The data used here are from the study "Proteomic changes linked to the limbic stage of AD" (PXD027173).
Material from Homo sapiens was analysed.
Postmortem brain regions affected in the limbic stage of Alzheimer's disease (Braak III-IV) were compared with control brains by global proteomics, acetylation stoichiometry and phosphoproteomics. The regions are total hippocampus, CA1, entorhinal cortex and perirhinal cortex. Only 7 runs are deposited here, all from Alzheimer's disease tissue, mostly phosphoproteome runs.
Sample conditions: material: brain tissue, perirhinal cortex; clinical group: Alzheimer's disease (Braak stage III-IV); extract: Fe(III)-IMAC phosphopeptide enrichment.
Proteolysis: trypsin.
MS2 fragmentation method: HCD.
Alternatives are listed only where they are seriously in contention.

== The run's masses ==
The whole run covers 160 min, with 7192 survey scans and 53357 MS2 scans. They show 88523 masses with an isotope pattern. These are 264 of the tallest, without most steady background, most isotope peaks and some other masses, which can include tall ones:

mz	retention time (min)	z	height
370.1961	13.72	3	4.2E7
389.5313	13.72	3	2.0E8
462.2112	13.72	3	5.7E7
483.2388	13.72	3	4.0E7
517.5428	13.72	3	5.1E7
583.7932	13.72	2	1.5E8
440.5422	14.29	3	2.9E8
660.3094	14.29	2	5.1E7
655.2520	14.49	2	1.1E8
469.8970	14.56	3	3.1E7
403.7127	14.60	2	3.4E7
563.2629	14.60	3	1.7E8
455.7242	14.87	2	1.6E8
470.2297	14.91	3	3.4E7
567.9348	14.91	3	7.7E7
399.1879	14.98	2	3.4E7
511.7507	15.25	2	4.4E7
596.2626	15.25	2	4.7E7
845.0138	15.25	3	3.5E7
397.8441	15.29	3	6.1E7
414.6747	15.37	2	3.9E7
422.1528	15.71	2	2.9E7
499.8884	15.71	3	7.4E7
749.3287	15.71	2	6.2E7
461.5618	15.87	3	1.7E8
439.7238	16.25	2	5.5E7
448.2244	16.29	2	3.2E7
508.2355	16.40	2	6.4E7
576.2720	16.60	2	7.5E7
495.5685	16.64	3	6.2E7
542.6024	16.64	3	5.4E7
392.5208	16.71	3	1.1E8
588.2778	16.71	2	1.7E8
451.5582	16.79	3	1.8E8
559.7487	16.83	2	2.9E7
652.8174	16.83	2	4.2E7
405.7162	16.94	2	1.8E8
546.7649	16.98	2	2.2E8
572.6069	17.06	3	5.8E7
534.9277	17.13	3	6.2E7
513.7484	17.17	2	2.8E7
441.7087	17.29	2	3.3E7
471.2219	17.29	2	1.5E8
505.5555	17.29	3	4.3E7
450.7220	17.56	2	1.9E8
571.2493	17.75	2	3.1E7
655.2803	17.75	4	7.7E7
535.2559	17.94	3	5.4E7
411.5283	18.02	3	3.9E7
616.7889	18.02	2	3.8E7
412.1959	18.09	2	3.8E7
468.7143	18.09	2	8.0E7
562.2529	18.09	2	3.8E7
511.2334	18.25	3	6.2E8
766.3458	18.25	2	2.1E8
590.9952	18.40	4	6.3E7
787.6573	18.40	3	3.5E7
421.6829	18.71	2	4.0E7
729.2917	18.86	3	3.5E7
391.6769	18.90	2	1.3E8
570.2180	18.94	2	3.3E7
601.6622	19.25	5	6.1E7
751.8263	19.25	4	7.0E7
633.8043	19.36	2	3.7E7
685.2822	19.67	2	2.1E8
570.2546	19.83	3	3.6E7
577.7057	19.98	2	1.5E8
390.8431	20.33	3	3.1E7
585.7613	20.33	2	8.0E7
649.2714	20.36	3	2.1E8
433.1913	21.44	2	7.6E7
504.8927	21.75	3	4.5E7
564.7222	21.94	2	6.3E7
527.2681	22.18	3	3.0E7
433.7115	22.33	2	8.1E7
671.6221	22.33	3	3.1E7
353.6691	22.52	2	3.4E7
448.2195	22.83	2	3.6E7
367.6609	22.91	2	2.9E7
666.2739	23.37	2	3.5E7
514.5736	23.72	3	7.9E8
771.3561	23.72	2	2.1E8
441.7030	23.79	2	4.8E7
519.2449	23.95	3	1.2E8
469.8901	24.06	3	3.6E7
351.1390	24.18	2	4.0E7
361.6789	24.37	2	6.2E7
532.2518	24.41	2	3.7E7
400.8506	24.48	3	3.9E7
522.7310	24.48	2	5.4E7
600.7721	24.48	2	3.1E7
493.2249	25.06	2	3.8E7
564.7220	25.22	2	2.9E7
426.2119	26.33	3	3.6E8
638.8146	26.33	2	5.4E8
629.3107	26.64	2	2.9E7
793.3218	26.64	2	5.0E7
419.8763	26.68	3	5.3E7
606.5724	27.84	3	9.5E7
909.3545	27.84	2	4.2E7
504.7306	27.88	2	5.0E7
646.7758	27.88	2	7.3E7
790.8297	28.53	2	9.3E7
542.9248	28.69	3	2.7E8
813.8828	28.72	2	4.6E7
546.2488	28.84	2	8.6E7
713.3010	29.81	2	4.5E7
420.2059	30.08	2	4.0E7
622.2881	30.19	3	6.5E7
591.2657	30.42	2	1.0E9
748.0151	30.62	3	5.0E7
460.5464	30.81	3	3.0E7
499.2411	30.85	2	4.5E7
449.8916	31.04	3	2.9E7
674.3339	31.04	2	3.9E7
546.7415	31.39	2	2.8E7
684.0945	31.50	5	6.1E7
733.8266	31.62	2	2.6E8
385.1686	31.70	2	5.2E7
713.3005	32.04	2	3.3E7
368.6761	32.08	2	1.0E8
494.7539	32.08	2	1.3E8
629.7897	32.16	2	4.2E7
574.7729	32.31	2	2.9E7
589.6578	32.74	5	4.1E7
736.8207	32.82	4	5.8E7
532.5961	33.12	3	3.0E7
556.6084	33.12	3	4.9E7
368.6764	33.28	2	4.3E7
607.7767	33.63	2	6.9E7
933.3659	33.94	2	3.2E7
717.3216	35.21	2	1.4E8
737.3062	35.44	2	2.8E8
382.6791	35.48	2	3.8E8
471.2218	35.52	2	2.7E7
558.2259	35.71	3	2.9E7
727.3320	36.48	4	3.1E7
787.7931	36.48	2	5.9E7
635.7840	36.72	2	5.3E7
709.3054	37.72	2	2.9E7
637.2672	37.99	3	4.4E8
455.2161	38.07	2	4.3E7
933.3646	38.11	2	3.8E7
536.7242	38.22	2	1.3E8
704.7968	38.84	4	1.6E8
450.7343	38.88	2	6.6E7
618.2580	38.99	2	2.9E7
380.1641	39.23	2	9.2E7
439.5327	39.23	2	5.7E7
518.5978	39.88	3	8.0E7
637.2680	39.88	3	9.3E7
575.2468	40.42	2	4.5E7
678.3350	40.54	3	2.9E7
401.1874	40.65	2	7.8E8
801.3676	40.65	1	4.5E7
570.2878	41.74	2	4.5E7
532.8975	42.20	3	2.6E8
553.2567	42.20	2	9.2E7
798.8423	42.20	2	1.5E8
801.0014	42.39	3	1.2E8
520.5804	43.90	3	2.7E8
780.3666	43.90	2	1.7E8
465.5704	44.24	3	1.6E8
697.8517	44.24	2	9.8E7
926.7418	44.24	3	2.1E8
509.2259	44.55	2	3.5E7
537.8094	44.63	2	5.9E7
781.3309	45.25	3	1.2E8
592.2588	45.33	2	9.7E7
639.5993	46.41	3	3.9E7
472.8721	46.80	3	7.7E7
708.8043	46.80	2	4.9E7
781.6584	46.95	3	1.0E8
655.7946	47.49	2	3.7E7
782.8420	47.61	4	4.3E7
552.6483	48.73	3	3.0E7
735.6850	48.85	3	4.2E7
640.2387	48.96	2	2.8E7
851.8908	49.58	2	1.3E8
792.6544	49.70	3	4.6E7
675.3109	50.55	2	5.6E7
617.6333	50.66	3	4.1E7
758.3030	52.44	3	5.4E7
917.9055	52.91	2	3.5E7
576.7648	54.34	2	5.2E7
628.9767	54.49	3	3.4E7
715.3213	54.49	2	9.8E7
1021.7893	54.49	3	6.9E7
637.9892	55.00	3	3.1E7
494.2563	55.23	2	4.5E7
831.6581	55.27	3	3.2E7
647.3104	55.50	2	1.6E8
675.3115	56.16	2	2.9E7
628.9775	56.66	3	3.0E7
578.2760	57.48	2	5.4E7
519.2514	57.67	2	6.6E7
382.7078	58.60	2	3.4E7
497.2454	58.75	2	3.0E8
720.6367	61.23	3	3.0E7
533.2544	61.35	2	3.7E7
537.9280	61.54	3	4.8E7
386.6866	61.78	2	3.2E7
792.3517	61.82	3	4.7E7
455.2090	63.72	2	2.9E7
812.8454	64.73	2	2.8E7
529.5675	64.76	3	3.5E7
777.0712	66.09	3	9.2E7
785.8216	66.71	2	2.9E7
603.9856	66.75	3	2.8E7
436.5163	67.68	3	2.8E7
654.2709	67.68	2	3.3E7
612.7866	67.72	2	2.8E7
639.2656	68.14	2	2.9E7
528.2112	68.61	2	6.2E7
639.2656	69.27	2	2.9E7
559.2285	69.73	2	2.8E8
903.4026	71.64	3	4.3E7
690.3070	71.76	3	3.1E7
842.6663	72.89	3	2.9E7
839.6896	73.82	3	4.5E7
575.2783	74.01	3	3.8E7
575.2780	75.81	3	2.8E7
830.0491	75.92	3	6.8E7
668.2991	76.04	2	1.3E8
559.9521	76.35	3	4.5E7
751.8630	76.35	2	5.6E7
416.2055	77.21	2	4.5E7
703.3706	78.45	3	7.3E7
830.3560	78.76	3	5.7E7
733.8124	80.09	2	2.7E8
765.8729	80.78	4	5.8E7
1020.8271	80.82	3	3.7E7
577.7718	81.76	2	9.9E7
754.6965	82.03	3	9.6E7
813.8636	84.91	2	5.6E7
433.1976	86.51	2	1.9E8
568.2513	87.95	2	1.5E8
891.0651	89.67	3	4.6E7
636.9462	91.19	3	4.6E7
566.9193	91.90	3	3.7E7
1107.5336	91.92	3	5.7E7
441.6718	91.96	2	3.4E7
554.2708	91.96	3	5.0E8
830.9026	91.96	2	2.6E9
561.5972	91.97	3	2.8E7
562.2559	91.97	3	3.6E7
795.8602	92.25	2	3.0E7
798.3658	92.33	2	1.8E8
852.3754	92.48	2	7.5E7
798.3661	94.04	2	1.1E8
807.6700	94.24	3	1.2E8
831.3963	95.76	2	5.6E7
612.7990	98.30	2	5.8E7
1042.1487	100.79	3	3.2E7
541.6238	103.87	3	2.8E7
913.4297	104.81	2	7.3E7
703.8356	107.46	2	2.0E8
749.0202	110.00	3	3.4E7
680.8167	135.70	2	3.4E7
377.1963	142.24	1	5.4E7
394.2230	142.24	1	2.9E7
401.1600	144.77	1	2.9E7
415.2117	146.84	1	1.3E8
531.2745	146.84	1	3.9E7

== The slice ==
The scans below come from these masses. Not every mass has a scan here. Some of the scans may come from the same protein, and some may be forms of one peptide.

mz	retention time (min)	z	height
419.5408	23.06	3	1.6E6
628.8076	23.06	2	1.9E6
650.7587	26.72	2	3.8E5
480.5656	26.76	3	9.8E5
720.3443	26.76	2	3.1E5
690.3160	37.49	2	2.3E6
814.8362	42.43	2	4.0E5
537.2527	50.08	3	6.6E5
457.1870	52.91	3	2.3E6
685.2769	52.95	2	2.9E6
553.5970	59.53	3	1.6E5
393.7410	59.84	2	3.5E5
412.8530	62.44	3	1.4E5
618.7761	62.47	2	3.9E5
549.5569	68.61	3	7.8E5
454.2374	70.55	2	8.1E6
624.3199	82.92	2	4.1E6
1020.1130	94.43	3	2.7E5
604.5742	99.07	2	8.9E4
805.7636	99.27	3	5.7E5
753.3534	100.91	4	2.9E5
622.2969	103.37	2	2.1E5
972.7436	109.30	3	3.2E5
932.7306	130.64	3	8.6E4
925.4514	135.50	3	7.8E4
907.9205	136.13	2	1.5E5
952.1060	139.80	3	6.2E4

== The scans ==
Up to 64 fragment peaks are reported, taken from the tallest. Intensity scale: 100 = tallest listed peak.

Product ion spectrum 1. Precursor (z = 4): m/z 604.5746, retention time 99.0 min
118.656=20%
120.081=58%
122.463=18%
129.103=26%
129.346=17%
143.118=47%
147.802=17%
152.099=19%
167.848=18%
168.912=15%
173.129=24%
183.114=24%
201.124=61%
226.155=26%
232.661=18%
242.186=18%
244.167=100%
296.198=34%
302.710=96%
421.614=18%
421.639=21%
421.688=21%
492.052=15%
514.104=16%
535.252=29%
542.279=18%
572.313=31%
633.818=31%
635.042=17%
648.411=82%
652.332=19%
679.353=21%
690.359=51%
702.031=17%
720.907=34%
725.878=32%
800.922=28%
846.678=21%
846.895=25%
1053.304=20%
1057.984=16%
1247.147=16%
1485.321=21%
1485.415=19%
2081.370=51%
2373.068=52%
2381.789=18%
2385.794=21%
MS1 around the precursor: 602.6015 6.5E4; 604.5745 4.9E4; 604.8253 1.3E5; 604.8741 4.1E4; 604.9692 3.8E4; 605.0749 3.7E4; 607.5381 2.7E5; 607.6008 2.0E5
Labelled peaks: 244.17 is y2 | 648.41 is y6 | 633.82 is y11++ | 690.36 is y12++ | 725.88 is y13++ | 201.12 is b2 | 129.10 is y1-H2O | 226.16 is y2-H2O | 183.11 is b2-H2O | 296.20 is b3-H2O | 173.13 is a2
Putative IDs:
1) VTIPPPSSSVAISNHVT(ph)PPPIPK: 0.75
2) VTIPPPSSSVAIS(ph)NHVTPPPIPK: 0.15
The peaks do not settle the modification site.

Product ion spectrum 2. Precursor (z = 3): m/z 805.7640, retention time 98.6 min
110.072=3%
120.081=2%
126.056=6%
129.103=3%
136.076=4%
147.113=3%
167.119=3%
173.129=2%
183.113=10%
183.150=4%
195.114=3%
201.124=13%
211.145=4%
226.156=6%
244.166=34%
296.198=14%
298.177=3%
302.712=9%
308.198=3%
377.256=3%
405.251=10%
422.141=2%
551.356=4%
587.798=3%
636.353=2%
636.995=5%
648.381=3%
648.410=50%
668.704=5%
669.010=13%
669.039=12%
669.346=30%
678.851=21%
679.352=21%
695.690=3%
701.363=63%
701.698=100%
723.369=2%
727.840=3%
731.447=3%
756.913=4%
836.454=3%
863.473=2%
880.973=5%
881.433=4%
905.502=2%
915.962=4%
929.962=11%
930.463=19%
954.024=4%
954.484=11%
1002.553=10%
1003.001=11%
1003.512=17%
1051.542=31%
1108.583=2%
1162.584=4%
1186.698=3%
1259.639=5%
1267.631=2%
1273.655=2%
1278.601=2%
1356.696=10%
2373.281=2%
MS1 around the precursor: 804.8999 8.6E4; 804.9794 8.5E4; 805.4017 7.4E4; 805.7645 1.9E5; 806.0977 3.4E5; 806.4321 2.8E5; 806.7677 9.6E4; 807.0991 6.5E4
Labelled peaks: 147.11 is y1 | 244.17 is y2 | 551.36 is y5 | 648.41 is y6 | 954.48 is y18++ | 1051.54 is y20++ | 701.36 is y20+++ | 201.12 is b2 | 129.10 is y1-H2O | 226.16 is y2-H2O | 731.45 is y7-H3PO4 | 905.50 is y18-H3PO4++ | 954.02 is y19-H3PO4++ | 1002.55 is y20-H3PO4++ | 183.11 is b2-H2O | 296.20 is b3-H2O | 173.13 is a2 | 308.20 is int. IPP | 405.25 is int. IPPP | 110.07 is immonium H | 701.70 is y20+++ 13C
Putative IDs:
1) VTIPPPSSSVAISNHVT(ph)PPPIPK: 0.70
2) VTIPPPSSSVAIS(ph)NHVTPPPIPK: 0.15
The peaks do not settle the modification site.

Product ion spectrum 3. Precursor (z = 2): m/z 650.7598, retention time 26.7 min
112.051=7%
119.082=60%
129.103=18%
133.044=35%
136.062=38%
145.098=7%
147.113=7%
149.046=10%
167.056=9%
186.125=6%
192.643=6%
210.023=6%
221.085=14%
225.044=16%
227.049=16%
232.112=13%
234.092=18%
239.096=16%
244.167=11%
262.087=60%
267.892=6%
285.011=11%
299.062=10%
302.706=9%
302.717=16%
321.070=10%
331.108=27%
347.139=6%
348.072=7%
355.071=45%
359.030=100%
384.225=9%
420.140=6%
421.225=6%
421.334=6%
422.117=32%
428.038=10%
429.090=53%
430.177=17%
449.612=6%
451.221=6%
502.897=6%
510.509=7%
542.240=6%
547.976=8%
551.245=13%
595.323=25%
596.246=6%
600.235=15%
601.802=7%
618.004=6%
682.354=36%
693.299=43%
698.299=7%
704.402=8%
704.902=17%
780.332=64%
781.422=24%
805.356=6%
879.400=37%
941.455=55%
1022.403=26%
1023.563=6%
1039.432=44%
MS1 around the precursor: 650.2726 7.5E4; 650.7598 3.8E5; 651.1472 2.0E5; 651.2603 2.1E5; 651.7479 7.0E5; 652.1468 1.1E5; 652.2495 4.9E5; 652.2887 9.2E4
Labelled peaks: 147.11 is y1 | 244.17 is y2 | 596.25 is y5 | 693.30 is y6 | 780.33 is y7 | 879.40 is y8 | 1039.43 is y9 | 600.24 is y10++ | 262.09 is b2 | 422.12 is b3 | 129.10 is y1-H2O | 384.23 is y4-H3PO4 | 595.32 is y6-H3PO4 | 682.35 is y7-H3PO4 | 781.42 is y8-H3PO4 | 941.46 is y9-H3PO4 | 1022.40 is y9-NH3 | 551.25 is y10-H3PO4++ | 234.09 is a2 | 321.07 is int. C(cam)C(cam) | 347.14 is int. C(cam)VS | 420.14 is int. C(cam)C(cam)V | 133.04 is immonium C(cam)
Putative IDs:
1) TC(cam)C(cam)VSPNAS(ph)PK: 0.99

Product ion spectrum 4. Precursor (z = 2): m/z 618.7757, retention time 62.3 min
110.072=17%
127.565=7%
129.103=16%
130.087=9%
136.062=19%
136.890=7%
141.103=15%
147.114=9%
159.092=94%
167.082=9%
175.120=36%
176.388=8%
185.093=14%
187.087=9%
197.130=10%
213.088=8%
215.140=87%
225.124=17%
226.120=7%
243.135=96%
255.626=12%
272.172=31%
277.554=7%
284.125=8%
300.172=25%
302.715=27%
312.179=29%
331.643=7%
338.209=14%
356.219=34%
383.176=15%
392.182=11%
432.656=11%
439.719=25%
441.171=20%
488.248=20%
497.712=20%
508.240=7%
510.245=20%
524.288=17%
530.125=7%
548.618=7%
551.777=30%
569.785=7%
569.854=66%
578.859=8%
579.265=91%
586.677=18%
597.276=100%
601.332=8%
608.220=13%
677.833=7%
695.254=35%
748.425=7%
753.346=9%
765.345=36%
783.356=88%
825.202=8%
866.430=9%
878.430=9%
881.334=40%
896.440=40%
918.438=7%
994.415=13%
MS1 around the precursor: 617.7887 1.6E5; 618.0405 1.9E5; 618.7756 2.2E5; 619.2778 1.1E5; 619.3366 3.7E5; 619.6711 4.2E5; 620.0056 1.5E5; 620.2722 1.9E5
Labelled peaks: 175.12 is y1 | 312.18 is y2 | 608.22 is y4 | 695.25 is y5 | 881.33 is y6 | 441.17 is y6++ | 994.42 is y7 | 497.71 is y7++ | 243.14 is b2 | 356.22 is b3 | 510.25 is y4-H3PO4 | 255.63 is y4-H3PO4++ | 597.28 is y5-H3PO4 | 783.36 is y6-H3PO4 | 392.18 is y6-H3PO4++ | 432.66 is y6-NH3++ | 896.44 is y7-H3PO4 | 225.12 is b2-H2O | 338.21 is b3-H2O | 524.29 is b4-H2O | 215.14 is a2 | 569.79 is prec-H3PO4++ | 300.17 is int. LW | 110.07 is immonium H | 159.09 is immonium W
Putative IDs:
1) ELLWSS(ph)EHR: 0.99

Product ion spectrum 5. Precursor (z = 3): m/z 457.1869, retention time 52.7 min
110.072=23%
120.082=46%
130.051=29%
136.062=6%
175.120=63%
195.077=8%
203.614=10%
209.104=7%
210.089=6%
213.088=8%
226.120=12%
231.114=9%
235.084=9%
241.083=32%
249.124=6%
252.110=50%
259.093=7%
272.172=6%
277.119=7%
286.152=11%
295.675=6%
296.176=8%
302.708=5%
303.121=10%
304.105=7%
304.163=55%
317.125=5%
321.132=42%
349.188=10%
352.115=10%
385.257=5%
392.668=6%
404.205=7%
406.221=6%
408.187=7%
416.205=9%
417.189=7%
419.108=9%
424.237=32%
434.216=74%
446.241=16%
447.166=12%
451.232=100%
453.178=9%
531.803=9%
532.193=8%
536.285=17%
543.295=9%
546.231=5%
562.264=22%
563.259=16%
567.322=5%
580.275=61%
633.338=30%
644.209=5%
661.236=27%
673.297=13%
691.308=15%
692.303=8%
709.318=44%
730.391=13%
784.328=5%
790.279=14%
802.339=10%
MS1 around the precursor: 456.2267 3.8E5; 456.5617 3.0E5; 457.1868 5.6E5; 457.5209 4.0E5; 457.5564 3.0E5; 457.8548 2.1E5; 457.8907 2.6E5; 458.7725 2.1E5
Labelled peaks: 175.12 is y1 | 304.16 is y2 | 451.23 is y3 | 226.12 is y3++ | 580.28 is y4 | 709.32 is y5 | 252.11 is b2 | 419.11 is b3 | 532.19 is b4 | 661.24 is b5 | 790.28 is b6 | 286.15 is y2-H2O | 562.26 is y4-H2O | 691.31 is y5-H2O | 235.08 is b2-NH3 | 321.13 is b3-H3PO4 | 434.22 is b4-H3PO4 | 563.26 is b5-H3PO4 | 644.21 is b5-NH3 | 692.30 is b6-H3PO4 | 241.08 is int. EE-H2O | 249.12 is int. EF-CO | 259.09 is int. EE | 277.12 is int. EF | 110.07 is immonium H | 120.08 is immonium F
Putative IDs:
1) NHS(ph)LEEEFER: 0.99

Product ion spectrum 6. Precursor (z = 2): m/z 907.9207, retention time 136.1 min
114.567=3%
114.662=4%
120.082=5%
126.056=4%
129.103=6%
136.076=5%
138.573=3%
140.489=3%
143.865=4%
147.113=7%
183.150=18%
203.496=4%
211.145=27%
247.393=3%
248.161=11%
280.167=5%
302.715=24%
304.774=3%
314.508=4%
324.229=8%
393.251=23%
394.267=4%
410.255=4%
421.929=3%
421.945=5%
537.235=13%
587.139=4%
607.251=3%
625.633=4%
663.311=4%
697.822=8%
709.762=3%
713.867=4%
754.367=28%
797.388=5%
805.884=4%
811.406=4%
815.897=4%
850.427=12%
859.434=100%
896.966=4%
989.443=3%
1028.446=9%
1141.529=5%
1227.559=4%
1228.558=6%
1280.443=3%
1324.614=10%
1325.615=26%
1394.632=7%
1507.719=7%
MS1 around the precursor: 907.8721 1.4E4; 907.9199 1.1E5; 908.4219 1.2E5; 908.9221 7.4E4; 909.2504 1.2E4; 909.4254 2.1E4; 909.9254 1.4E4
Labelled peaks: 147.11 is y1 | 248.16 is y2 | 537.24 is y4 | 797.39 is y6 | 1227.56 is y10 | 1324.61 is y11 | 211.15 is b2 | 324.23 is b3 | 129.10 is y1-H2O | 393.25 is b4-H3PO4 | 183.15 is a2 | 120.08 is immonium F
Putative IDs:
1) PLLS(ph)PSIDDFLC(cam)ETK: 0.99

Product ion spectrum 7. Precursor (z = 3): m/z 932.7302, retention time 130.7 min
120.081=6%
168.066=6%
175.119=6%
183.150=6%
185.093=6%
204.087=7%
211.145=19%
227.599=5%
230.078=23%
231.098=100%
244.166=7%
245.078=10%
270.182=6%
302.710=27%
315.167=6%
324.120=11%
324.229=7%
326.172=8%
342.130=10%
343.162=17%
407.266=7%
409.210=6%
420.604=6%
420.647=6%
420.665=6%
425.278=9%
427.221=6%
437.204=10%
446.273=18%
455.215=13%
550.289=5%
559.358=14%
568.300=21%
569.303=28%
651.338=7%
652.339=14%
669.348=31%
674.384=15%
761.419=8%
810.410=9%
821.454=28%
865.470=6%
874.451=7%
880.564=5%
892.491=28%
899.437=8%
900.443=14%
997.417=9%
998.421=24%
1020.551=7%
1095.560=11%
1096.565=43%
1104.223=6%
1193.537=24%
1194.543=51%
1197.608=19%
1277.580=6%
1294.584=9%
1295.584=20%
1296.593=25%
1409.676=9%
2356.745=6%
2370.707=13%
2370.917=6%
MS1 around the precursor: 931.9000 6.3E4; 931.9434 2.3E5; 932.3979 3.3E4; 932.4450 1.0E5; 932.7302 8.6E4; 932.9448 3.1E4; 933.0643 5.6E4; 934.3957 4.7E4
Labelled peaks: 175.12 is y1 | 446.27 is y4 | 559.36 is y5 | 674.38 is y6 | 821.45 is y7 | 892.49 is y8 | 1020.55 is y9 | 230.08 is b2 | 343.16 is b3 | 315.17 is a3 | 120.08 is immonium F
Putative IDs:
1) DNIVS(ph)YNDEGGGEEDTQAFDIGTLR at M+1: 0.45
2) DNIVSYNDEGGGEEDT(ph)QAFDIGTLR at M+1: 0.25
3) DNIVSY(ph)NDEGGGEEDTQAFDIGTLR at M+1: 0.20
The peaks do not settle the modification site.

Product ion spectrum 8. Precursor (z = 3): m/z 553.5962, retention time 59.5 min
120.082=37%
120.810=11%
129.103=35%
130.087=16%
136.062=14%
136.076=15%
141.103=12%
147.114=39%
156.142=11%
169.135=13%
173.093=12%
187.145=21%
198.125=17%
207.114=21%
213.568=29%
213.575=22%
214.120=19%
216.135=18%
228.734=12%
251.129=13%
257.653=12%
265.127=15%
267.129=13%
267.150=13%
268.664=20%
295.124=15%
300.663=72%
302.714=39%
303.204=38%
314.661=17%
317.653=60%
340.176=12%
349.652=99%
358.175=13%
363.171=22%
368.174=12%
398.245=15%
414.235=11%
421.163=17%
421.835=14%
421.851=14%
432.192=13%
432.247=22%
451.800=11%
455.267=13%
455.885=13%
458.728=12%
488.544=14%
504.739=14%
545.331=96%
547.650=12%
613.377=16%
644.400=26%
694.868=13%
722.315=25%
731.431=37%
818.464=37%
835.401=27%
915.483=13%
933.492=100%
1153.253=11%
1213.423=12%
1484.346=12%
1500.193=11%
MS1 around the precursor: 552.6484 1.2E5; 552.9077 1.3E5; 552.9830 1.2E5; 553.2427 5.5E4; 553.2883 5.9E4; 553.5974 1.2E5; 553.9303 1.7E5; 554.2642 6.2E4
Labelled peaks: 147.11 is y1 | 303.20 is y3 | 432.25 is y4 | 545.33 is y5 | 644.40 is y6 | 731.43 is y7 | 818.46 is y8 | 933.49 is y9 | 363.17 is b3 | 421.16 is b7++ | 129.10 is y1-H2O | 130.09 is y1-NH3 | 414.24 is y4-H2O | 915.48 is y9-H2O | 432.19 is b4-H3PO4 | 265.13 is b5-H3PO4++ | 314.66 is b6-H3PO4++
Putative IDs:
1) M(ox)SKS(ph)PVDSSVLEGVK: 0.90
2) M(ox)S(ph)KSPVDSSVLEGVK: 0.05
The peaks do not settle the modification site.

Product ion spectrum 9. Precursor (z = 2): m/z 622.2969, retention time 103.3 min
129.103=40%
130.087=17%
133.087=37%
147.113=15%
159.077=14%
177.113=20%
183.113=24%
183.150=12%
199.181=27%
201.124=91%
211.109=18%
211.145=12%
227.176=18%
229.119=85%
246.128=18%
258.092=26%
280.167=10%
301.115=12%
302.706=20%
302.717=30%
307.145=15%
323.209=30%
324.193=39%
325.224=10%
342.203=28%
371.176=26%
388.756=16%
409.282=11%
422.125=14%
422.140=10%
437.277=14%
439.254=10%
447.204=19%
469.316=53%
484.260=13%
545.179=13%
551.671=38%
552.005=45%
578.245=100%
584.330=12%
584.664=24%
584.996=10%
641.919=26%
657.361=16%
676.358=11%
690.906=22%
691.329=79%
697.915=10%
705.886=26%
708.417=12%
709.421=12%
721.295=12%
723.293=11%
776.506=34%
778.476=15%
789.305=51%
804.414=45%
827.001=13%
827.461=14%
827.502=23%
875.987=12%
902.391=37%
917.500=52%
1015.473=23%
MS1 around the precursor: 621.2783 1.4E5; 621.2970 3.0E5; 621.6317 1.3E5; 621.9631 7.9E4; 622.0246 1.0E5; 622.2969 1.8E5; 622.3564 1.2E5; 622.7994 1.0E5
Labelled peaks: 147.11 is y1 | 307.15 is y2 | 545.18 is y4 | 789.31 is y6 | 902.39 is y7 | 1015.47 is y8 | 229.12 is b2 | 342.20 is b3 | 129.10 is y1-H2O | 130.09 is y1-NH3 | 447.20 is y4-H3PO4 | 578.25 is y5-H3PO4 | 691.33 is y6-H3PO4 | 804.41 is y7-H3PO4 | 917.50 is y8-H3PO4 | 211.11 is b2-H2O | 324.19 is b3-H2O | 437.28 is b4-H2O | 201.12 is a2 | 199.18 is int. LL-CO | 227.18 is int. LL
Putative IDs:
1) EVLLLMS(ph)AC(cam)K: 0.99

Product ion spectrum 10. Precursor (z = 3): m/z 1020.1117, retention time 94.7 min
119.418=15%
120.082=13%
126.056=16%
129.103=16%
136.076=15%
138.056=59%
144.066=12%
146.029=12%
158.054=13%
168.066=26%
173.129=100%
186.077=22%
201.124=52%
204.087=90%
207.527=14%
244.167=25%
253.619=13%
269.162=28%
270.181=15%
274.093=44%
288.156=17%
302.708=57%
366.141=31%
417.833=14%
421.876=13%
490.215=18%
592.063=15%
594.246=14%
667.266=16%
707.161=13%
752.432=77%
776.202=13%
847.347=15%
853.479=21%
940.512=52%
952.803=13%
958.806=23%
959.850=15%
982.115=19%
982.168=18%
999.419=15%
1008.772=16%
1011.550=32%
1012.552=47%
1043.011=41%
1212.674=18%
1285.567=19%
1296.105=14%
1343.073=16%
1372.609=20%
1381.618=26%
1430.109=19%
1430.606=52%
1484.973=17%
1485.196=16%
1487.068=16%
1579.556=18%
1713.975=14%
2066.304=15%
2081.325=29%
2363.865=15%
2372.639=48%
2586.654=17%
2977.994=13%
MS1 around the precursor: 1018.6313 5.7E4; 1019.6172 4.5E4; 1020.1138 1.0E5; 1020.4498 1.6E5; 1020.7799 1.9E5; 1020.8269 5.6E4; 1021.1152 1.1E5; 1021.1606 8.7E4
Labelled peaks: 269.16 is y2 | 752.43 is y7 | 853.48 is y8 | 940.51 is y9 | 1011.55 is y10 | 201.12 is b2 | 288.16 is b3 | 490.22 is b5 | 173.13 is a2
Putative IDs:
1) TVSSDGC(cam)ST(ph)PSREEGGC(cam)SLASTPATTLHL: 0.40
2) TVSSDGC(cam)S(ph)TPSREEGGC(cam)SLASTPATTLHL: 0.20
3) TVSSDGC(cam)STPS(ph)REEGGC(cam)SLASTPATTLHL: 0.15
4) TVSSDGC(cam)STPSREEGGC(cam)S(ph)LASTPATTLHL: 0.15
The peaks do not settle the modification site.

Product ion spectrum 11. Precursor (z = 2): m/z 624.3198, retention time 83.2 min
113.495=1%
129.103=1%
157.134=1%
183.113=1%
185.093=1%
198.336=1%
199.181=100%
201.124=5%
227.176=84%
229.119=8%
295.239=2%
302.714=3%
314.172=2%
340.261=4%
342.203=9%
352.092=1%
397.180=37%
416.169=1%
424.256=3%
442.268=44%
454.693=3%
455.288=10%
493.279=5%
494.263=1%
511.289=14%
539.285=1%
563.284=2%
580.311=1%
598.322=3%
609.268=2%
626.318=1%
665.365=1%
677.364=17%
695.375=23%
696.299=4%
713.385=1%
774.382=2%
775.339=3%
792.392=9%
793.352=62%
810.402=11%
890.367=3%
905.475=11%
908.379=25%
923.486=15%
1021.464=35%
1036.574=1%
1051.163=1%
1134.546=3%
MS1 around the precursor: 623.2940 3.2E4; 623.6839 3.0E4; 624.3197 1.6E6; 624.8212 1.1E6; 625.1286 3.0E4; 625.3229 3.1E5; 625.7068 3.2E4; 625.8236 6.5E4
Labelled peaks: 442.27 is y4 | 609.27 is y5 | 696.30 is y6 | 793.35 is y7 | 397.18 is y7++ | 908.38 is y8 | 454.69 is y8++ | 1021.46 is y9 | 1134.55 is y10 | 227.18 is b2 | 340.26 is b3 | 455.29 is b4 | 129.10 is y1-H2O | 424.26 is y4-H2O | 511.29 is y5-H3PO4 | 598.32 is y6-H3PO4 | 695.38 is y7-H3PO4 | 775.34 is y7-H2O | 810.40 is y8-H3PO4 | 890.37 is y8-H2O | 923.49 is y9-H3PO4 | 1036.57 is y10-H3PO4 | 199.18 is a2 | 185.09 is int. PS | 201.12 is int. LD-CO | 229.12 is int. LD | 342.20 is int. LLD | 352.09 is int. PSS(ph)
Putative IDs:
1) LLLDPSS(ph)PPTK: 0.99

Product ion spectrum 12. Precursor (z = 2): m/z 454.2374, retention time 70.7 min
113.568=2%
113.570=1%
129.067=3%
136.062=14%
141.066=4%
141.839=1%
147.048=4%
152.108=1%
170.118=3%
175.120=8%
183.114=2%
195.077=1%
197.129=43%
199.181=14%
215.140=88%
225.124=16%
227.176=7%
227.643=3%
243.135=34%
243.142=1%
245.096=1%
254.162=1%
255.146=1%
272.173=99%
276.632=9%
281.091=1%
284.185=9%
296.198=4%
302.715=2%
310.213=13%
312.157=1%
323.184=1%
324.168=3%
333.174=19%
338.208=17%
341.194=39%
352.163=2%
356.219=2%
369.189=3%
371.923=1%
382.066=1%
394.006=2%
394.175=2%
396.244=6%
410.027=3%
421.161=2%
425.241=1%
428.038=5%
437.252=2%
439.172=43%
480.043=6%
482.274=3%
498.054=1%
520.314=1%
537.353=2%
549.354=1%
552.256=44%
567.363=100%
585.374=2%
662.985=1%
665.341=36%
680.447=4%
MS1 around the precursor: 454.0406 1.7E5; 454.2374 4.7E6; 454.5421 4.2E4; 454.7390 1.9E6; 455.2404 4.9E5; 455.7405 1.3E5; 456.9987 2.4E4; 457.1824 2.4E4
Labelled peaks: 175.12 is y1 | 272.17 is y2 | 552.26 is y4 | 276.63 is y4++ | 665.34 is y5 | 333.17 is y5++ | 243.14 is b2 | 356.22 is b3 | 254.16 is y2-H2O | 255.15 is y2-NH3 | 227.64 is y4-H3PO4++ | 567.36 is y5-H3PO4 | 284.19 is y5-H3PO4++ | 324.17 is y5-H2O++ | 680.45 is y6-H3PO4 | 225.12 is b2-H2O | 338.21 is b3-H2O | 425.24 is b4-H3PO4 | 215.14 is a2 | 199.18 is int. IL-CO | 227.18 is int. IL | 281.09 is int. LS(ph) | 394.18 is int. ILS(ph)
Putative IDs:
1) EILS(ph)LPR: 0.40
2) EILS(ph)PLR: 0.35
The peaks leave doubt about the order of one residue pair.

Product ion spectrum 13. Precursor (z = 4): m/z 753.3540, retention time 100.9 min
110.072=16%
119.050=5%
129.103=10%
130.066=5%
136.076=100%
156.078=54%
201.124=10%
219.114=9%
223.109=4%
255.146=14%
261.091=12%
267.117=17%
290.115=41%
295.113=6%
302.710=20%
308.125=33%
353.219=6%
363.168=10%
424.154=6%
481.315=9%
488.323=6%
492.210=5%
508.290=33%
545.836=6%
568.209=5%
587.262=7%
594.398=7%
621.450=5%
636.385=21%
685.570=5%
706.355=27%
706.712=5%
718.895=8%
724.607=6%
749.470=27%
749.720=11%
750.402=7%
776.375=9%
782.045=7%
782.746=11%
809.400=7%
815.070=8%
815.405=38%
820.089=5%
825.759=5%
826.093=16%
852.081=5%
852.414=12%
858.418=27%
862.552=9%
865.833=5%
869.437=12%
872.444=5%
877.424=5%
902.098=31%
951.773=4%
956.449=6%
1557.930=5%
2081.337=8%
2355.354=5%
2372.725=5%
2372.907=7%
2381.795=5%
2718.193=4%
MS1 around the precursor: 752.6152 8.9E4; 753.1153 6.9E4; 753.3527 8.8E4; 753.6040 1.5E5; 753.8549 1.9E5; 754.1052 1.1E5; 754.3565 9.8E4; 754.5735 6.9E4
Labelled peaks: 156.08 is y1 | 255.15 is y2 | 508.29 is y5 | 636.39 is y6 | 749.47 is y7 | 862.55 is y8 | 488.32 is y9++ | 545.84 is y10++ | 782.05 is y20+++ | 815.07 is y21+++ | 308.13 is b3 | 568.21 is b5 | 290.12 is b3-H2O | 261.09 is int. ME | 267.12 is int. YM-CO | 295.11 is int. YM | 353.22 is int. PGVV | 424.15 is int. YME | 110.07 is immonium H | 136.08 is immonium Y
Putative IDs:
1) GSYMEVEDNRS(ph)QVETDDLILKPGVVH: 0.55
2) GSYMEVEDNRSQVET(ph)DDLILKPGVVH: 0.30
The peaks do not settle the modification site.

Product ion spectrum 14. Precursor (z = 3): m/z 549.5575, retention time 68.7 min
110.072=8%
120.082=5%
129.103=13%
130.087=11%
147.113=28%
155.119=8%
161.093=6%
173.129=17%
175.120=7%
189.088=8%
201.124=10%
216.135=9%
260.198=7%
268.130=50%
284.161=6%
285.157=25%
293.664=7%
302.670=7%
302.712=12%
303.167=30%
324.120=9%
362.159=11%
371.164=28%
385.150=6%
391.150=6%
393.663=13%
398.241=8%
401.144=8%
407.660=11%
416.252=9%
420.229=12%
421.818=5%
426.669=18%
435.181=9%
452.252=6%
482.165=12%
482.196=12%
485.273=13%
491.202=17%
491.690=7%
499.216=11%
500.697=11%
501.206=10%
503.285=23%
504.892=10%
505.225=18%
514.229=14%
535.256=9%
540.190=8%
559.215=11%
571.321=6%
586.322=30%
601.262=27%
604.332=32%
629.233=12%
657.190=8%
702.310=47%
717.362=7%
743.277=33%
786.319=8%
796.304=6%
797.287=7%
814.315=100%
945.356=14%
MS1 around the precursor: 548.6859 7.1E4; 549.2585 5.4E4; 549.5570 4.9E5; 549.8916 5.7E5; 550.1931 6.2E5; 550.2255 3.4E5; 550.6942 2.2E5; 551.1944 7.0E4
Labelled peaks: 147.11 is y1 | 401.14 is y3 | 514.23 is y4 | 601.26 is y5 | 702.31 is y6 | 482.17 is b4 | 629.23 is b5 | 743.28 is b6 | 814.32 is b7 | 407.66 is b7++ | 945.36 is b8 | 129.10 is y1-H2O | 130.09 is y1-NH3 | 216.14 is y2-H3PO4 | 303.17 is y3-H3PO4 | 416.25 is y4-H3PO4 | 503.29 is y5-H3PO4 | 604.33 is y6-H3PO4 | 302.67 is y6-H3PO4++ | 501.21 is y9-NH3++ | 796.30 is b7-H2O | 797.29 is b7-NH3 | 786.32 is a7 | 161.09 is int. TS-CO | 173.13 is int. SL-CO | 189.09 is int. TS | 201.12 is int. SL | 110.07 is immonium H | 120.08 is immonium F
Putative IDs:
1) DNDHFNAMTSLSS(ph)K: 0.80
2) DNDHFNAMTSLS(ph)SK: 0.15
The peaks do not settle the modification site.

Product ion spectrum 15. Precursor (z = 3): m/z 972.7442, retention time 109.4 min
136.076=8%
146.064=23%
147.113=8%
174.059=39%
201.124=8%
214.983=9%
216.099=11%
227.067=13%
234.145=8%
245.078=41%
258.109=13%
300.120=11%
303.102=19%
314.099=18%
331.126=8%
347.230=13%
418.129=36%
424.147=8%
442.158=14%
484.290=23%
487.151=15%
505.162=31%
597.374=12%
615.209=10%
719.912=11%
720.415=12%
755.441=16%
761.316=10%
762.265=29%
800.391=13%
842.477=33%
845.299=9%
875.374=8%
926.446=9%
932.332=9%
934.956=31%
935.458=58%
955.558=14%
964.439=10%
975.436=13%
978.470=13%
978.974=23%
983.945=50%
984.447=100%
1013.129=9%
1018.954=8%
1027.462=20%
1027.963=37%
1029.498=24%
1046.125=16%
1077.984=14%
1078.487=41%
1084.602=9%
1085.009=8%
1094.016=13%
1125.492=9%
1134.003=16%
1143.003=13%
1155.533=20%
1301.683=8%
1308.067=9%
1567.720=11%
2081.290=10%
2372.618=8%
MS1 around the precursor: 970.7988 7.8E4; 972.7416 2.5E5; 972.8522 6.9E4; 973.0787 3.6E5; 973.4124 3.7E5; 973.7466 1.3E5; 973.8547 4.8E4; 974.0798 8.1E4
Labelled peaks: 147.11 is y1 | 234.15 is y2 | 347.23 is y3 | 484.29 is y4 | 597.37 is y5 | 755.44 is y7 | 842.48 is y8 | 955.56 is y9 | 1084.60 is y10 | 983.95 is y18++ | 1027.46 is y19++ | 1077.98 is y20++ | 174.06 is b1 | 303.10 is b2 | 418.13 is b3 | 505.16 is b4 | 762.27 is b6 | 934.96 is y18-H3PO4++ | 975.44 is y18-NH3++ | 978.47 is y19-H3PO4++ | 1018.95 is y19-NH3++ | 1134.00 is y21-NH3++ | 487.15 is b4-H2O | 615.21 is b5-H2O | 845.30 is b7-H2O | 932.33 is b8-H2O | 146.06 is a1 | 201.12 is int. LS | 216.10 is int. SQ | 227.07 is int. ED-H2O | 245.08 is int. ED | 258.11 is int. QE | 331.13 is int. DSQ | 935.46 is y18-H3PO4++ 13C | 978.97 is y19-H3PO4++ 13C | 984.45 is y18++ 13C | 1027.96 is y19++ 13C
Putative IDs:
1) (ac)-MEDSQETSPSSNNSS(ph)EELSSALHLSK: 0.40
2) (ac)-MEDSQETSPSSNNS(ph)SEELSSALHLSK: 0.30
3) (ac)-MEDSQETSPSS(ph)NNSSEELSSALHLSK: 0.15
4) (ac)-MEDSQETSPS(ph)SNNSSEELSSALHLSK: 0.10
The peaks do not settle the modification site.

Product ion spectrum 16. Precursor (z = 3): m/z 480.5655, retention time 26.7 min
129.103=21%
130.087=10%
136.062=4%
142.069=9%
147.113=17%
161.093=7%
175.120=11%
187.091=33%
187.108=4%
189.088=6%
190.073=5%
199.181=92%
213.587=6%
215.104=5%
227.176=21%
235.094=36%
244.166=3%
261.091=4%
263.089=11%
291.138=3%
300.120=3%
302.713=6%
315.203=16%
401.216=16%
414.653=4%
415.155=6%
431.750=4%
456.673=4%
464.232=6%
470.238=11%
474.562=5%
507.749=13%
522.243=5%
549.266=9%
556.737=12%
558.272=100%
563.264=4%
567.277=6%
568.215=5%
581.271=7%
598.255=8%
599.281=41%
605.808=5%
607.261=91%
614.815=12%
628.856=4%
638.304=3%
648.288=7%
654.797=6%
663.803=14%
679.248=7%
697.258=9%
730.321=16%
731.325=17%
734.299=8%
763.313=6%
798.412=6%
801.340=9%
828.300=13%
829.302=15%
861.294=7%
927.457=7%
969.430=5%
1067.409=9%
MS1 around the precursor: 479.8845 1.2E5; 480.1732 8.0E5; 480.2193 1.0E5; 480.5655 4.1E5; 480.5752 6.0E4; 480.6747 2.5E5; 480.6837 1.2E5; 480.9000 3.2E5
Labelled peaks: 147.11 is y1 | 315.20 is y3 | 638.30 is y5 | 556.74 is y9++ | 607.26 is y10++ | 663.80 is y11++ | 227.18 is b2 | 129.10 is y1-H2O | 130.09 is y1-NH3 | 798.41 is y7-H3PO4 | 927.46 is y8-H3PO4 | 464.23 is y8-H3PO4++ | 507.75 is y9-H3PO4++ | 558.27 is y10-H3PO4++ | 598.26 is y10-H2O++ | 614.82 is y11-H3PO4++ | 654.80 is y11-H2O++ | 199.18 is a2 | 474.56 is prec-H2O+++ | 161.09 is int. TS-CO | 189.09 is int. TS
Putative IDs:
1) LITSEEERS(ph)PAK: 0.99

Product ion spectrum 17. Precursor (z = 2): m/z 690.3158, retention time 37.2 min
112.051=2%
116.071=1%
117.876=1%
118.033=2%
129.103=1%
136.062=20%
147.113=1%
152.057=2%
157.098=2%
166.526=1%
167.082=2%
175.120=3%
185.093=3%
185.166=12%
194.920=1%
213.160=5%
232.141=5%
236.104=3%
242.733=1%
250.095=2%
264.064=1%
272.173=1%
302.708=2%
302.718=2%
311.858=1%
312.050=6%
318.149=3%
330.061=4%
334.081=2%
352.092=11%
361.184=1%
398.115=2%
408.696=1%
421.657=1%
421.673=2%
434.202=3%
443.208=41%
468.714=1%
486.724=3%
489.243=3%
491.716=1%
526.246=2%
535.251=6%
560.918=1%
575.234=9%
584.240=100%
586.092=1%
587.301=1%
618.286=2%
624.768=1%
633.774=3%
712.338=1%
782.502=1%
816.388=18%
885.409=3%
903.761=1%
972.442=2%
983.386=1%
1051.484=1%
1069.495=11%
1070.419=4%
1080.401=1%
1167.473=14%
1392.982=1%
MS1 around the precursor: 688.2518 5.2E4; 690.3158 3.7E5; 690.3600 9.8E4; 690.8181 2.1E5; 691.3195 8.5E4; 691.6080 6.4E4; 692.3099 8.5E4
Labelled peaks: 175.12 is y1 | 232.14 is y2 | 361.18 is y3 | 489.24 is y4 | 618.29 is y5 | 816.39 is y7 | 408.70 is y7++ | 983.39 is y8 | 1070.42 is y9 | 1167.47 is y10 | 584.24 is y10++ | 633.77 is y11++ | 213.16 is b2 | 885.41 is y8-H3PO4 | 443.21 is y8-H3PO4++ | 972.44 is y9-H3PO4 | 486.72 is y9-H3PO4++ | 1069.50 is y10-H3PO4 | 535.25 is y10-H3PO4++ | 575.23 is y10-H2O++ | 624.77 is y11-H2O++ | 185.17 is a2 | 157.10 is int. PS-CO | 167.08 is int. PS-H2O | 185.09 is int. PS | 334.08 is int. PSS(ph)-H2O | 352.09 is int. PSS(ph)
Putative IDs:
1) IVPSS(ph)PTEQEGR: 0.99

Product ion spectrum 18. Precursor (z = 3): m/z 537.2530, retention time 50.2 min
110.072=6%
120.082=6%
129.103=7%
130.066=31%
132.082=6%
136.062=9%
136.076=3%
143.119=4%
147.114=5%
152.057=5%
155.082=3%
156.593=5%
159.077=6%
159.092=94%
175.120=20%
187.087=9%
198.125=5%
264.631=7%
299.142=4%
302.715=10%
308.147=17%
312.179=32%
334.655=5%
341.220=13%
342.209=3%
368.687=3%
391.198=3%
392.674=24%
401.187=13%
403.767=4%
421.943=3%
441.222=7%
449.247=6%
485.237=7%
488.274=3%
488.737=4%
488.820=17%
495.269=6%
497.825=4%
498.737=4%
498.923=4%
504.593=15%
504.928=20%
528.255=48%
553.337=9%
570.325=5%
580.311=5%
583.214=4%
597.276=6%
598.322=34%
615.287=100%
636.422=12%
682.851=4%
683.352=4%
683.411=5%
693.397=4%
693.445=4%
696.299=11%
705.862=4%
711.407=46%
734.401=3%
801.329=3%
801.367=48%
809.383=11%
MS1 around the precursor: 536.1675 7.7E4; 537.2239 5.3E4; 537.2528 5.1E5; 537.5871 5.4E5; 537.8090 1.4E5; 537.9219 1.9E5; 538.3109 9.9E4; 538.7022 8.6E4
Labelled peaks: 175.12 is y1 | 312.18 is y2 | 156.59 is y2++ | 441.22 is y3 | 528.26 is y4 | 264.63 is y4++ | 615.29 is y5 | 308.15 is y5++ | 801.37 is y6 | 401.19 is y6++ | 159.08 is b2 | 583.21 is b5 | 696.30 is b6 | 809.38 is b7 | 597.28 is y5-H2O | 299.14 is y5-H2O++ | 392.67 is y6-NH3++ | 705.86 is y12-H3PO4++ | 485.24 is b5-H3PO4 | 598.32 is b6-H3PO4 | 711.41 is b7-H3PO4 | 449.25 is b8-H3PO4++ | 504.59 is prec-H3PO4+++ | 110.07 is immonium H | 159.09 is immonium W | 504.93 is prec-H3PO4+++ 13C
Putative IDs:
1) TGS(ph)KELLWSSEHR: 0.98

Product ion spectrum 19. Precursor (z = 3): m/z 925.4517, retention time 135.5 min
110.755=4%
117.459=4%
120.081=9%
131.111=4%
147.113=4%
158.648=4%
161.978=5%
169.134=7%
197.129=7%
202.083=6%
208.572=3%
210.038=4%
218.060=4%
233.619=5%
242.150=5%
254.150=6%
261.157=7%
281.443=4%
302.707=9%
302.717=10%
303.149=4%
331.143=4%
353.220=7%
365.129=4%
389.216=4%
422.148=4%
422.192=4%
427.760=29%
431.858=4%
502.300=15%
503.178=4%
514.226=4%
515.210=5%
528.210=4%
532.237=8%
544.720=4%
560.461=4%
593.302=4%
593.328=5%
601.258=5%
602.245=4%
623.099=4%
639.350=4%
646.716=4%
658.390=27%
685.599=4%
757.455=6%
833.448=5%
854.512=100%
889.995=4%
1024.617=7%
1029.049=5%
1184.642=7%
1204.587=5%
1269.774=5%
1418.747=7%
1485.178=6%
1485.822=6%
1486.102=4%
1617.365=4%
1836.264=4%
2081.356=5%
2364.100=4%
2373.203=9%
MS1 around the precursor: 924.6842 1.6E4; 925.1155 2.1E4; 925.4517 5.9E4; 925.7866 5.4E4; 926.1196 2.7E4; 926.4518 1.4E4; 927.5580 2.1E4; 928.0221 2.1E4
Labelled peaks: 147.11 is y1 | 261.16 is y2 | 389.22 is y3 | 502.30 is y4 | 658.39 is y6 | 757.46 is y7 | 854.51 is y8 | 427.76 is y8++ | 1024.62 is y10 | 1184.64 is y11 | 1418.75 is y13 | 202.08 is b2 | 532.24 is b6 | 1029.05 is y19-H3PO4++ | 514.23 is b6-H2O | 515.21 is b6-NH3 | 601.26 is b7-H2O | 602.25 is b7-NH3 | 169.13 is int. PV-CO | 197.13 is int. PV | 218.06 is int. C(cam)G | 242.15 is int. LQ | 254.15 is int. PVG | 331.14 is int. C(cam)GI | 353.22 is int. PVGV | 365.13 is int. FC(cam)G | 120.08 is immonium F
Putative IDs:
1) NSSSGVSPLYS(ph)PVSFC(cam)GIPVGVLQNK at M+1: 0.95

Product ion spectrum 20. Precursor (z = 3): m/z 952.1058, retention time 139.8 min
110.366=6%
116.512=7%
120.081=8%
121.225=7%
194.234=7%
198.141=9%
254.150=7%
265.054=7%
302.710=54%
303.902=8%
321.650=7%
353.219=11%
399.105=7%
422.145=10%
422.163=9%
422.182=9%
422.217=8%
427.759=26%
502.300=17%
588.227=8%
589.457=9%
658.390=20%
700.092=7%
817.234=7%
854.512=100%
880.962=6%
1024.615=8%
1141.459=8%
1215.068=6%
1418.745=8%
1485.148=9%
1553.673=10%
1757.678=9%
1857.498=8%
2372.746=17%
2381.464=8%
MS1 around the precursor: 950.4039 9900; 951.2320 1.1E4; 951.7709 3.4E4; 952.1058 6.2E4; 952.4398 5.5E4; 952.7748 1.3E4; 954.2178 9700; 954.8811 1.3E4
Labelled peaks: 502.30 is y4 | 658.39 is y6 | 854.51 is y8 | 427.76 is y8++ | 1024.62 is y10 | 1418.75 is y13 | 1141.46 is b11-H3PO4 | 254.15 is int. PVG | 353.22 is int. PVGV | 120.08 is immonium F
Putative IDs:
1) NSSSGVS(ph)PLYS(ph)PVSFC(cam)GIPVGVLQNK at M+1: 0.20
2) NS(ph)SSGVS(ph)PLYSPVSFC(cam)GIPVGVLQNK at M+1: 0.05
3) NSSS(ph)GVS(ph)PLYSPVSFC(cam)GIPVGVLQNK at M+1: 0.05
4) NSS(ph)SGVS(ph)PLYSPVSFC(cam)GIPVGVLQNK at M+1: 0.05
The peaks do not settle the modification site.

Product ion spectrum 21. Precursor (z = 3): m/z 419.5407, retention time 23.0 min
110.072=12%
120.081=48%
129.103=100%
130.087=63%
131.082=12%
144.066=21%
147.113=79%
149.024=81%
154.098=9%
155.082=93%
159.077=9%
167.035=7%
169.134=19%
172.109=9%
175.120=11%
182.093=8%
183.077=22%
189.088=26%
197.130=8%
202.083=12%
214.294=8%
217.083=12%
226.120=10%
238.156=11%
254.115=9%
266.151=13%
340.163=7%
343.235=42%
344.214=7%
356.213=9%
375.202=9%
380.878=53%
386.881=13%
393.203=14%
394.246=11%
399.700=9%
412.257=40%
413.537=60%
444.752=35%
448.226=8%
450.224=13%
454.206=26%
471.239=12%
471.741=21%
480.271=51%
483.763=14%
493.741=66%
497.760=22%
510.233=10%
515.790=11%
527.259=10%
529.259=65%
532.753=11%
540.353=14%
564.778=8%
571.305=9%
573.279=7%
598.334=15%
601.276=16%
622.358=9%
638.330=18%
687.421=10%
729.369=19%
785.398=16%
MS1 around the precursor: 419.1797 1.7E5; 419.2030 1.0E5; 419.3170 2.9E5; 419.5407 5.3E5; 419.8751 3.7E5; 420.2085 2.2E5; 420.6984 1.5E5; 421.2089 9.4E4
Labelled peaks: 147.11 is y1 | 450.22 is y8++ | 493.74 is y9++ | 529.26 is y10++ | 564.78 is y11++ | 129.10 is y1-H2O | 130.09 is y1-NH3 | 444.75 is y9-H3PO4++ | 480.27 is y10-H3PO4++ | 515.79 is y11-H3PO4++ | 182.09 is b3-H2O | 340.16 is b5-H2O | 172.11 is a3 | 386.88 is prec-H3PO4+++ | 413.54 is prec-H2O+++ | 510.23 is int. SKIT(ph)
Putative IDs:
1) AGAASKIT(ph)GAMAK: 0.95

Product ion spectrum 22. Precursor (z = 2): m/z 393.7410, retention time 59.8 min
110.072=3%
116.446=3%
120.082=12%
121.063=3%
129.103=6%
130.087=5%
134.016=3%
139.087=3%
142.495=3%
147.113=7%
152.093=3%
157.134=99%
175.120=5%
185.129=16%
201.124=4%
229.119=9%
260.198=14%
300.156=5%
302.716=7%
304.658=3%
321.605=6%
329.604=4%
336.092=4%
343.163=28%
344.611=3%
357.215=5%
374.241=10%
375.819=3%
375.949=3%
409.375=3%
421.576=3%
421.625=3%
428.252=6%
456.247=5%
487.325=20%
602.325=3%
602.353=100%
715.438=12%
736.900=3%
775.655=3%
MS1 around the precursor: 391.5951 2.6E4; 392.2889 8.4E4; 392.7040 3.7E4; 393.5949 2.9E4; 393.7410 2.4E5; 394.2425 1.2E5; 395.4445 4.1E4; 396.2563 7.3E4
Labelled peaks: 147.11 is y1 | 260.20 is y2 | 374.24 is y3 | 487.33 is y4 | 602.35 is y5 | 715.44 is y6 | 185.13 is b2 | 300.16 is b3 | 129.10 is y1-H2O | 130.09 is y1-NH3 | 357.22 is y3-NH3 | 157.13 is a2 | 201.12 is int. LD-CO | 229.12 is int. LD | 343.16 is int. DIN | 456.25 is int. LDIN
Putative IDs:
1) ALDINIK: 0.55
2) ALDLNLK: 0.35
The I/L forms fit the peaks equally well.

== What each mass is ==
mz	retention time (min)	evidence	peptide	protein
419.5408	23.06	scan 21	AGAASKIT(ph)GAMAK	VPS13A
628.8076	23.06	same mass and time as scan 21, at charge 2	AGAASKIT(ph)GAMAK	VPS13A
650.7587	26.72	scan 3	TC(cam)C(cam)VSPNAS(ph)PK	CCNYL1
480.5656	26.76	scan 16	LITSEEERS(ph)PAK	TP53BP1
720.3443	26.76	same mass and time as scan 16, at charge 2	LITSEEERS(ph)PAK	TP53BP1
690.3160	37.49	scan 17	IVPSS(ph)PTEQEGR	TP53BP1
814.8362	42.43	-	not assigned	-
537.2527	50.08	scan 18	TGS(ph)KELLWSSEHR	PEX5L
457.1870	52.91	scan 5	NHS(ph)LEEEFER	PEX5L
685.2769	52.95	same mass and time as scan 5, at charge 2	NHS(ph)LEEEFER	PEX5L
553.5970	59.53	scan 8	M(ox)SKS(ph)PVDSSVLEGVK (site uncertain)	PEX5L
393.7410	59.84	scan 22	ALDINIK (I or L uncertain)	VPS13A (or a close relative)
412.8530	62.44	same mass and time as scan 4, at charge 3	ELLWSS(ph)EHR	PEX5L
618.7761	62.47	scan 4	ELLWSS(ph)EHR	PEX5L
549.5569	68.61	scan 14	DNDHFNAMTSLSS(ph)K (site uncertain)	VPS13A
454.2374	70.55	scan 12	EILS(ph)LPR (only a guess)	-
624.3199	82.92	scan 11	LLLDPSS(ph)PPTK	LAMTOR1
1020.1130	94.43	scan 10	TVSSDGC(cam)ST(ph)PSREEGGC(cam)SLASTPATTLHL (site uncertain)	TP53BP1
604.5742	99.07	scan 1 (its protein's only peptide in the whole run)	VTIPPPSSSVAISNHVT(ph)PPPIPK (site uncertain)	NECAP1 (rests on one peptide)
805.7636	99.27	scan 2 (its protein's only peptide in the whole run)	VTIPPPSSSVAISNHVT(ph)PPPIPK (site uncertain)	NECAP1 (rests on one peptide)
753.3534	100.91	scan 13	GSYMEVEDNRS(ph)QVETDDLILKPGVVH (site uncertain)	AQP4
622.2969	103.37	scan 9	EVLLLMS(ph)AC(cam)K	SYNPR (or a close relative)
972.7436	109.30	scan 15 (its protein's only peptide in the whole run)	(ac)-MEDSQETSPSSNNSS(ph)EELSSALHLSK (site uncertain)	NECAB1 (rests on one peptide)
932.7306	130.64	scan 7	DNIVS(ph)YNDEGGGEEDTQAFDIGTLR at M+1 (site uncertain)	CDH10 (or a close relative)
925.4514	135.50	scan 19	NSSSGVSPLYS(ph)PVSFC(cam)GIPVGVLQNK at M+1	WDR11
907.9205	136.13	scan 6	PLLS(ph)PSIDDFLC(cam)ETK	PEX5L
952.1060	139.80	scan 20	NSSSGVS(ph)PLYS(ph)PVSFC(cam)GIPVGVLQNK at M+1 (only a guess)	WDR11, if the peptide is right

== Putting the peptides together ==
- Scans 4, 5, 6, 8 and 18: 5 peptides of PEX5-related protein (PEX5L, Q8IYB4). These scans cover residues 76-90, 203-215, 259-268 and 444-458 of its 626 residues.
- Scans 10, 16 and 17: 3 peptides of TP53-binding protein 1 (TP53BP1, Q12888). These scans cover residues 313-341, 376-387 and 1670-1681 of its 1972 residues.
- Scans 14, 21 and 22: 3 peptides of Intermembrane lipid transfer protein VPS13A (VPS13A, Q96RL7). These scans cover residues 1208-1214, 1924-1937 and 2918-2930 of its 3174 residues. 1 of the peptides could also come from a close relative.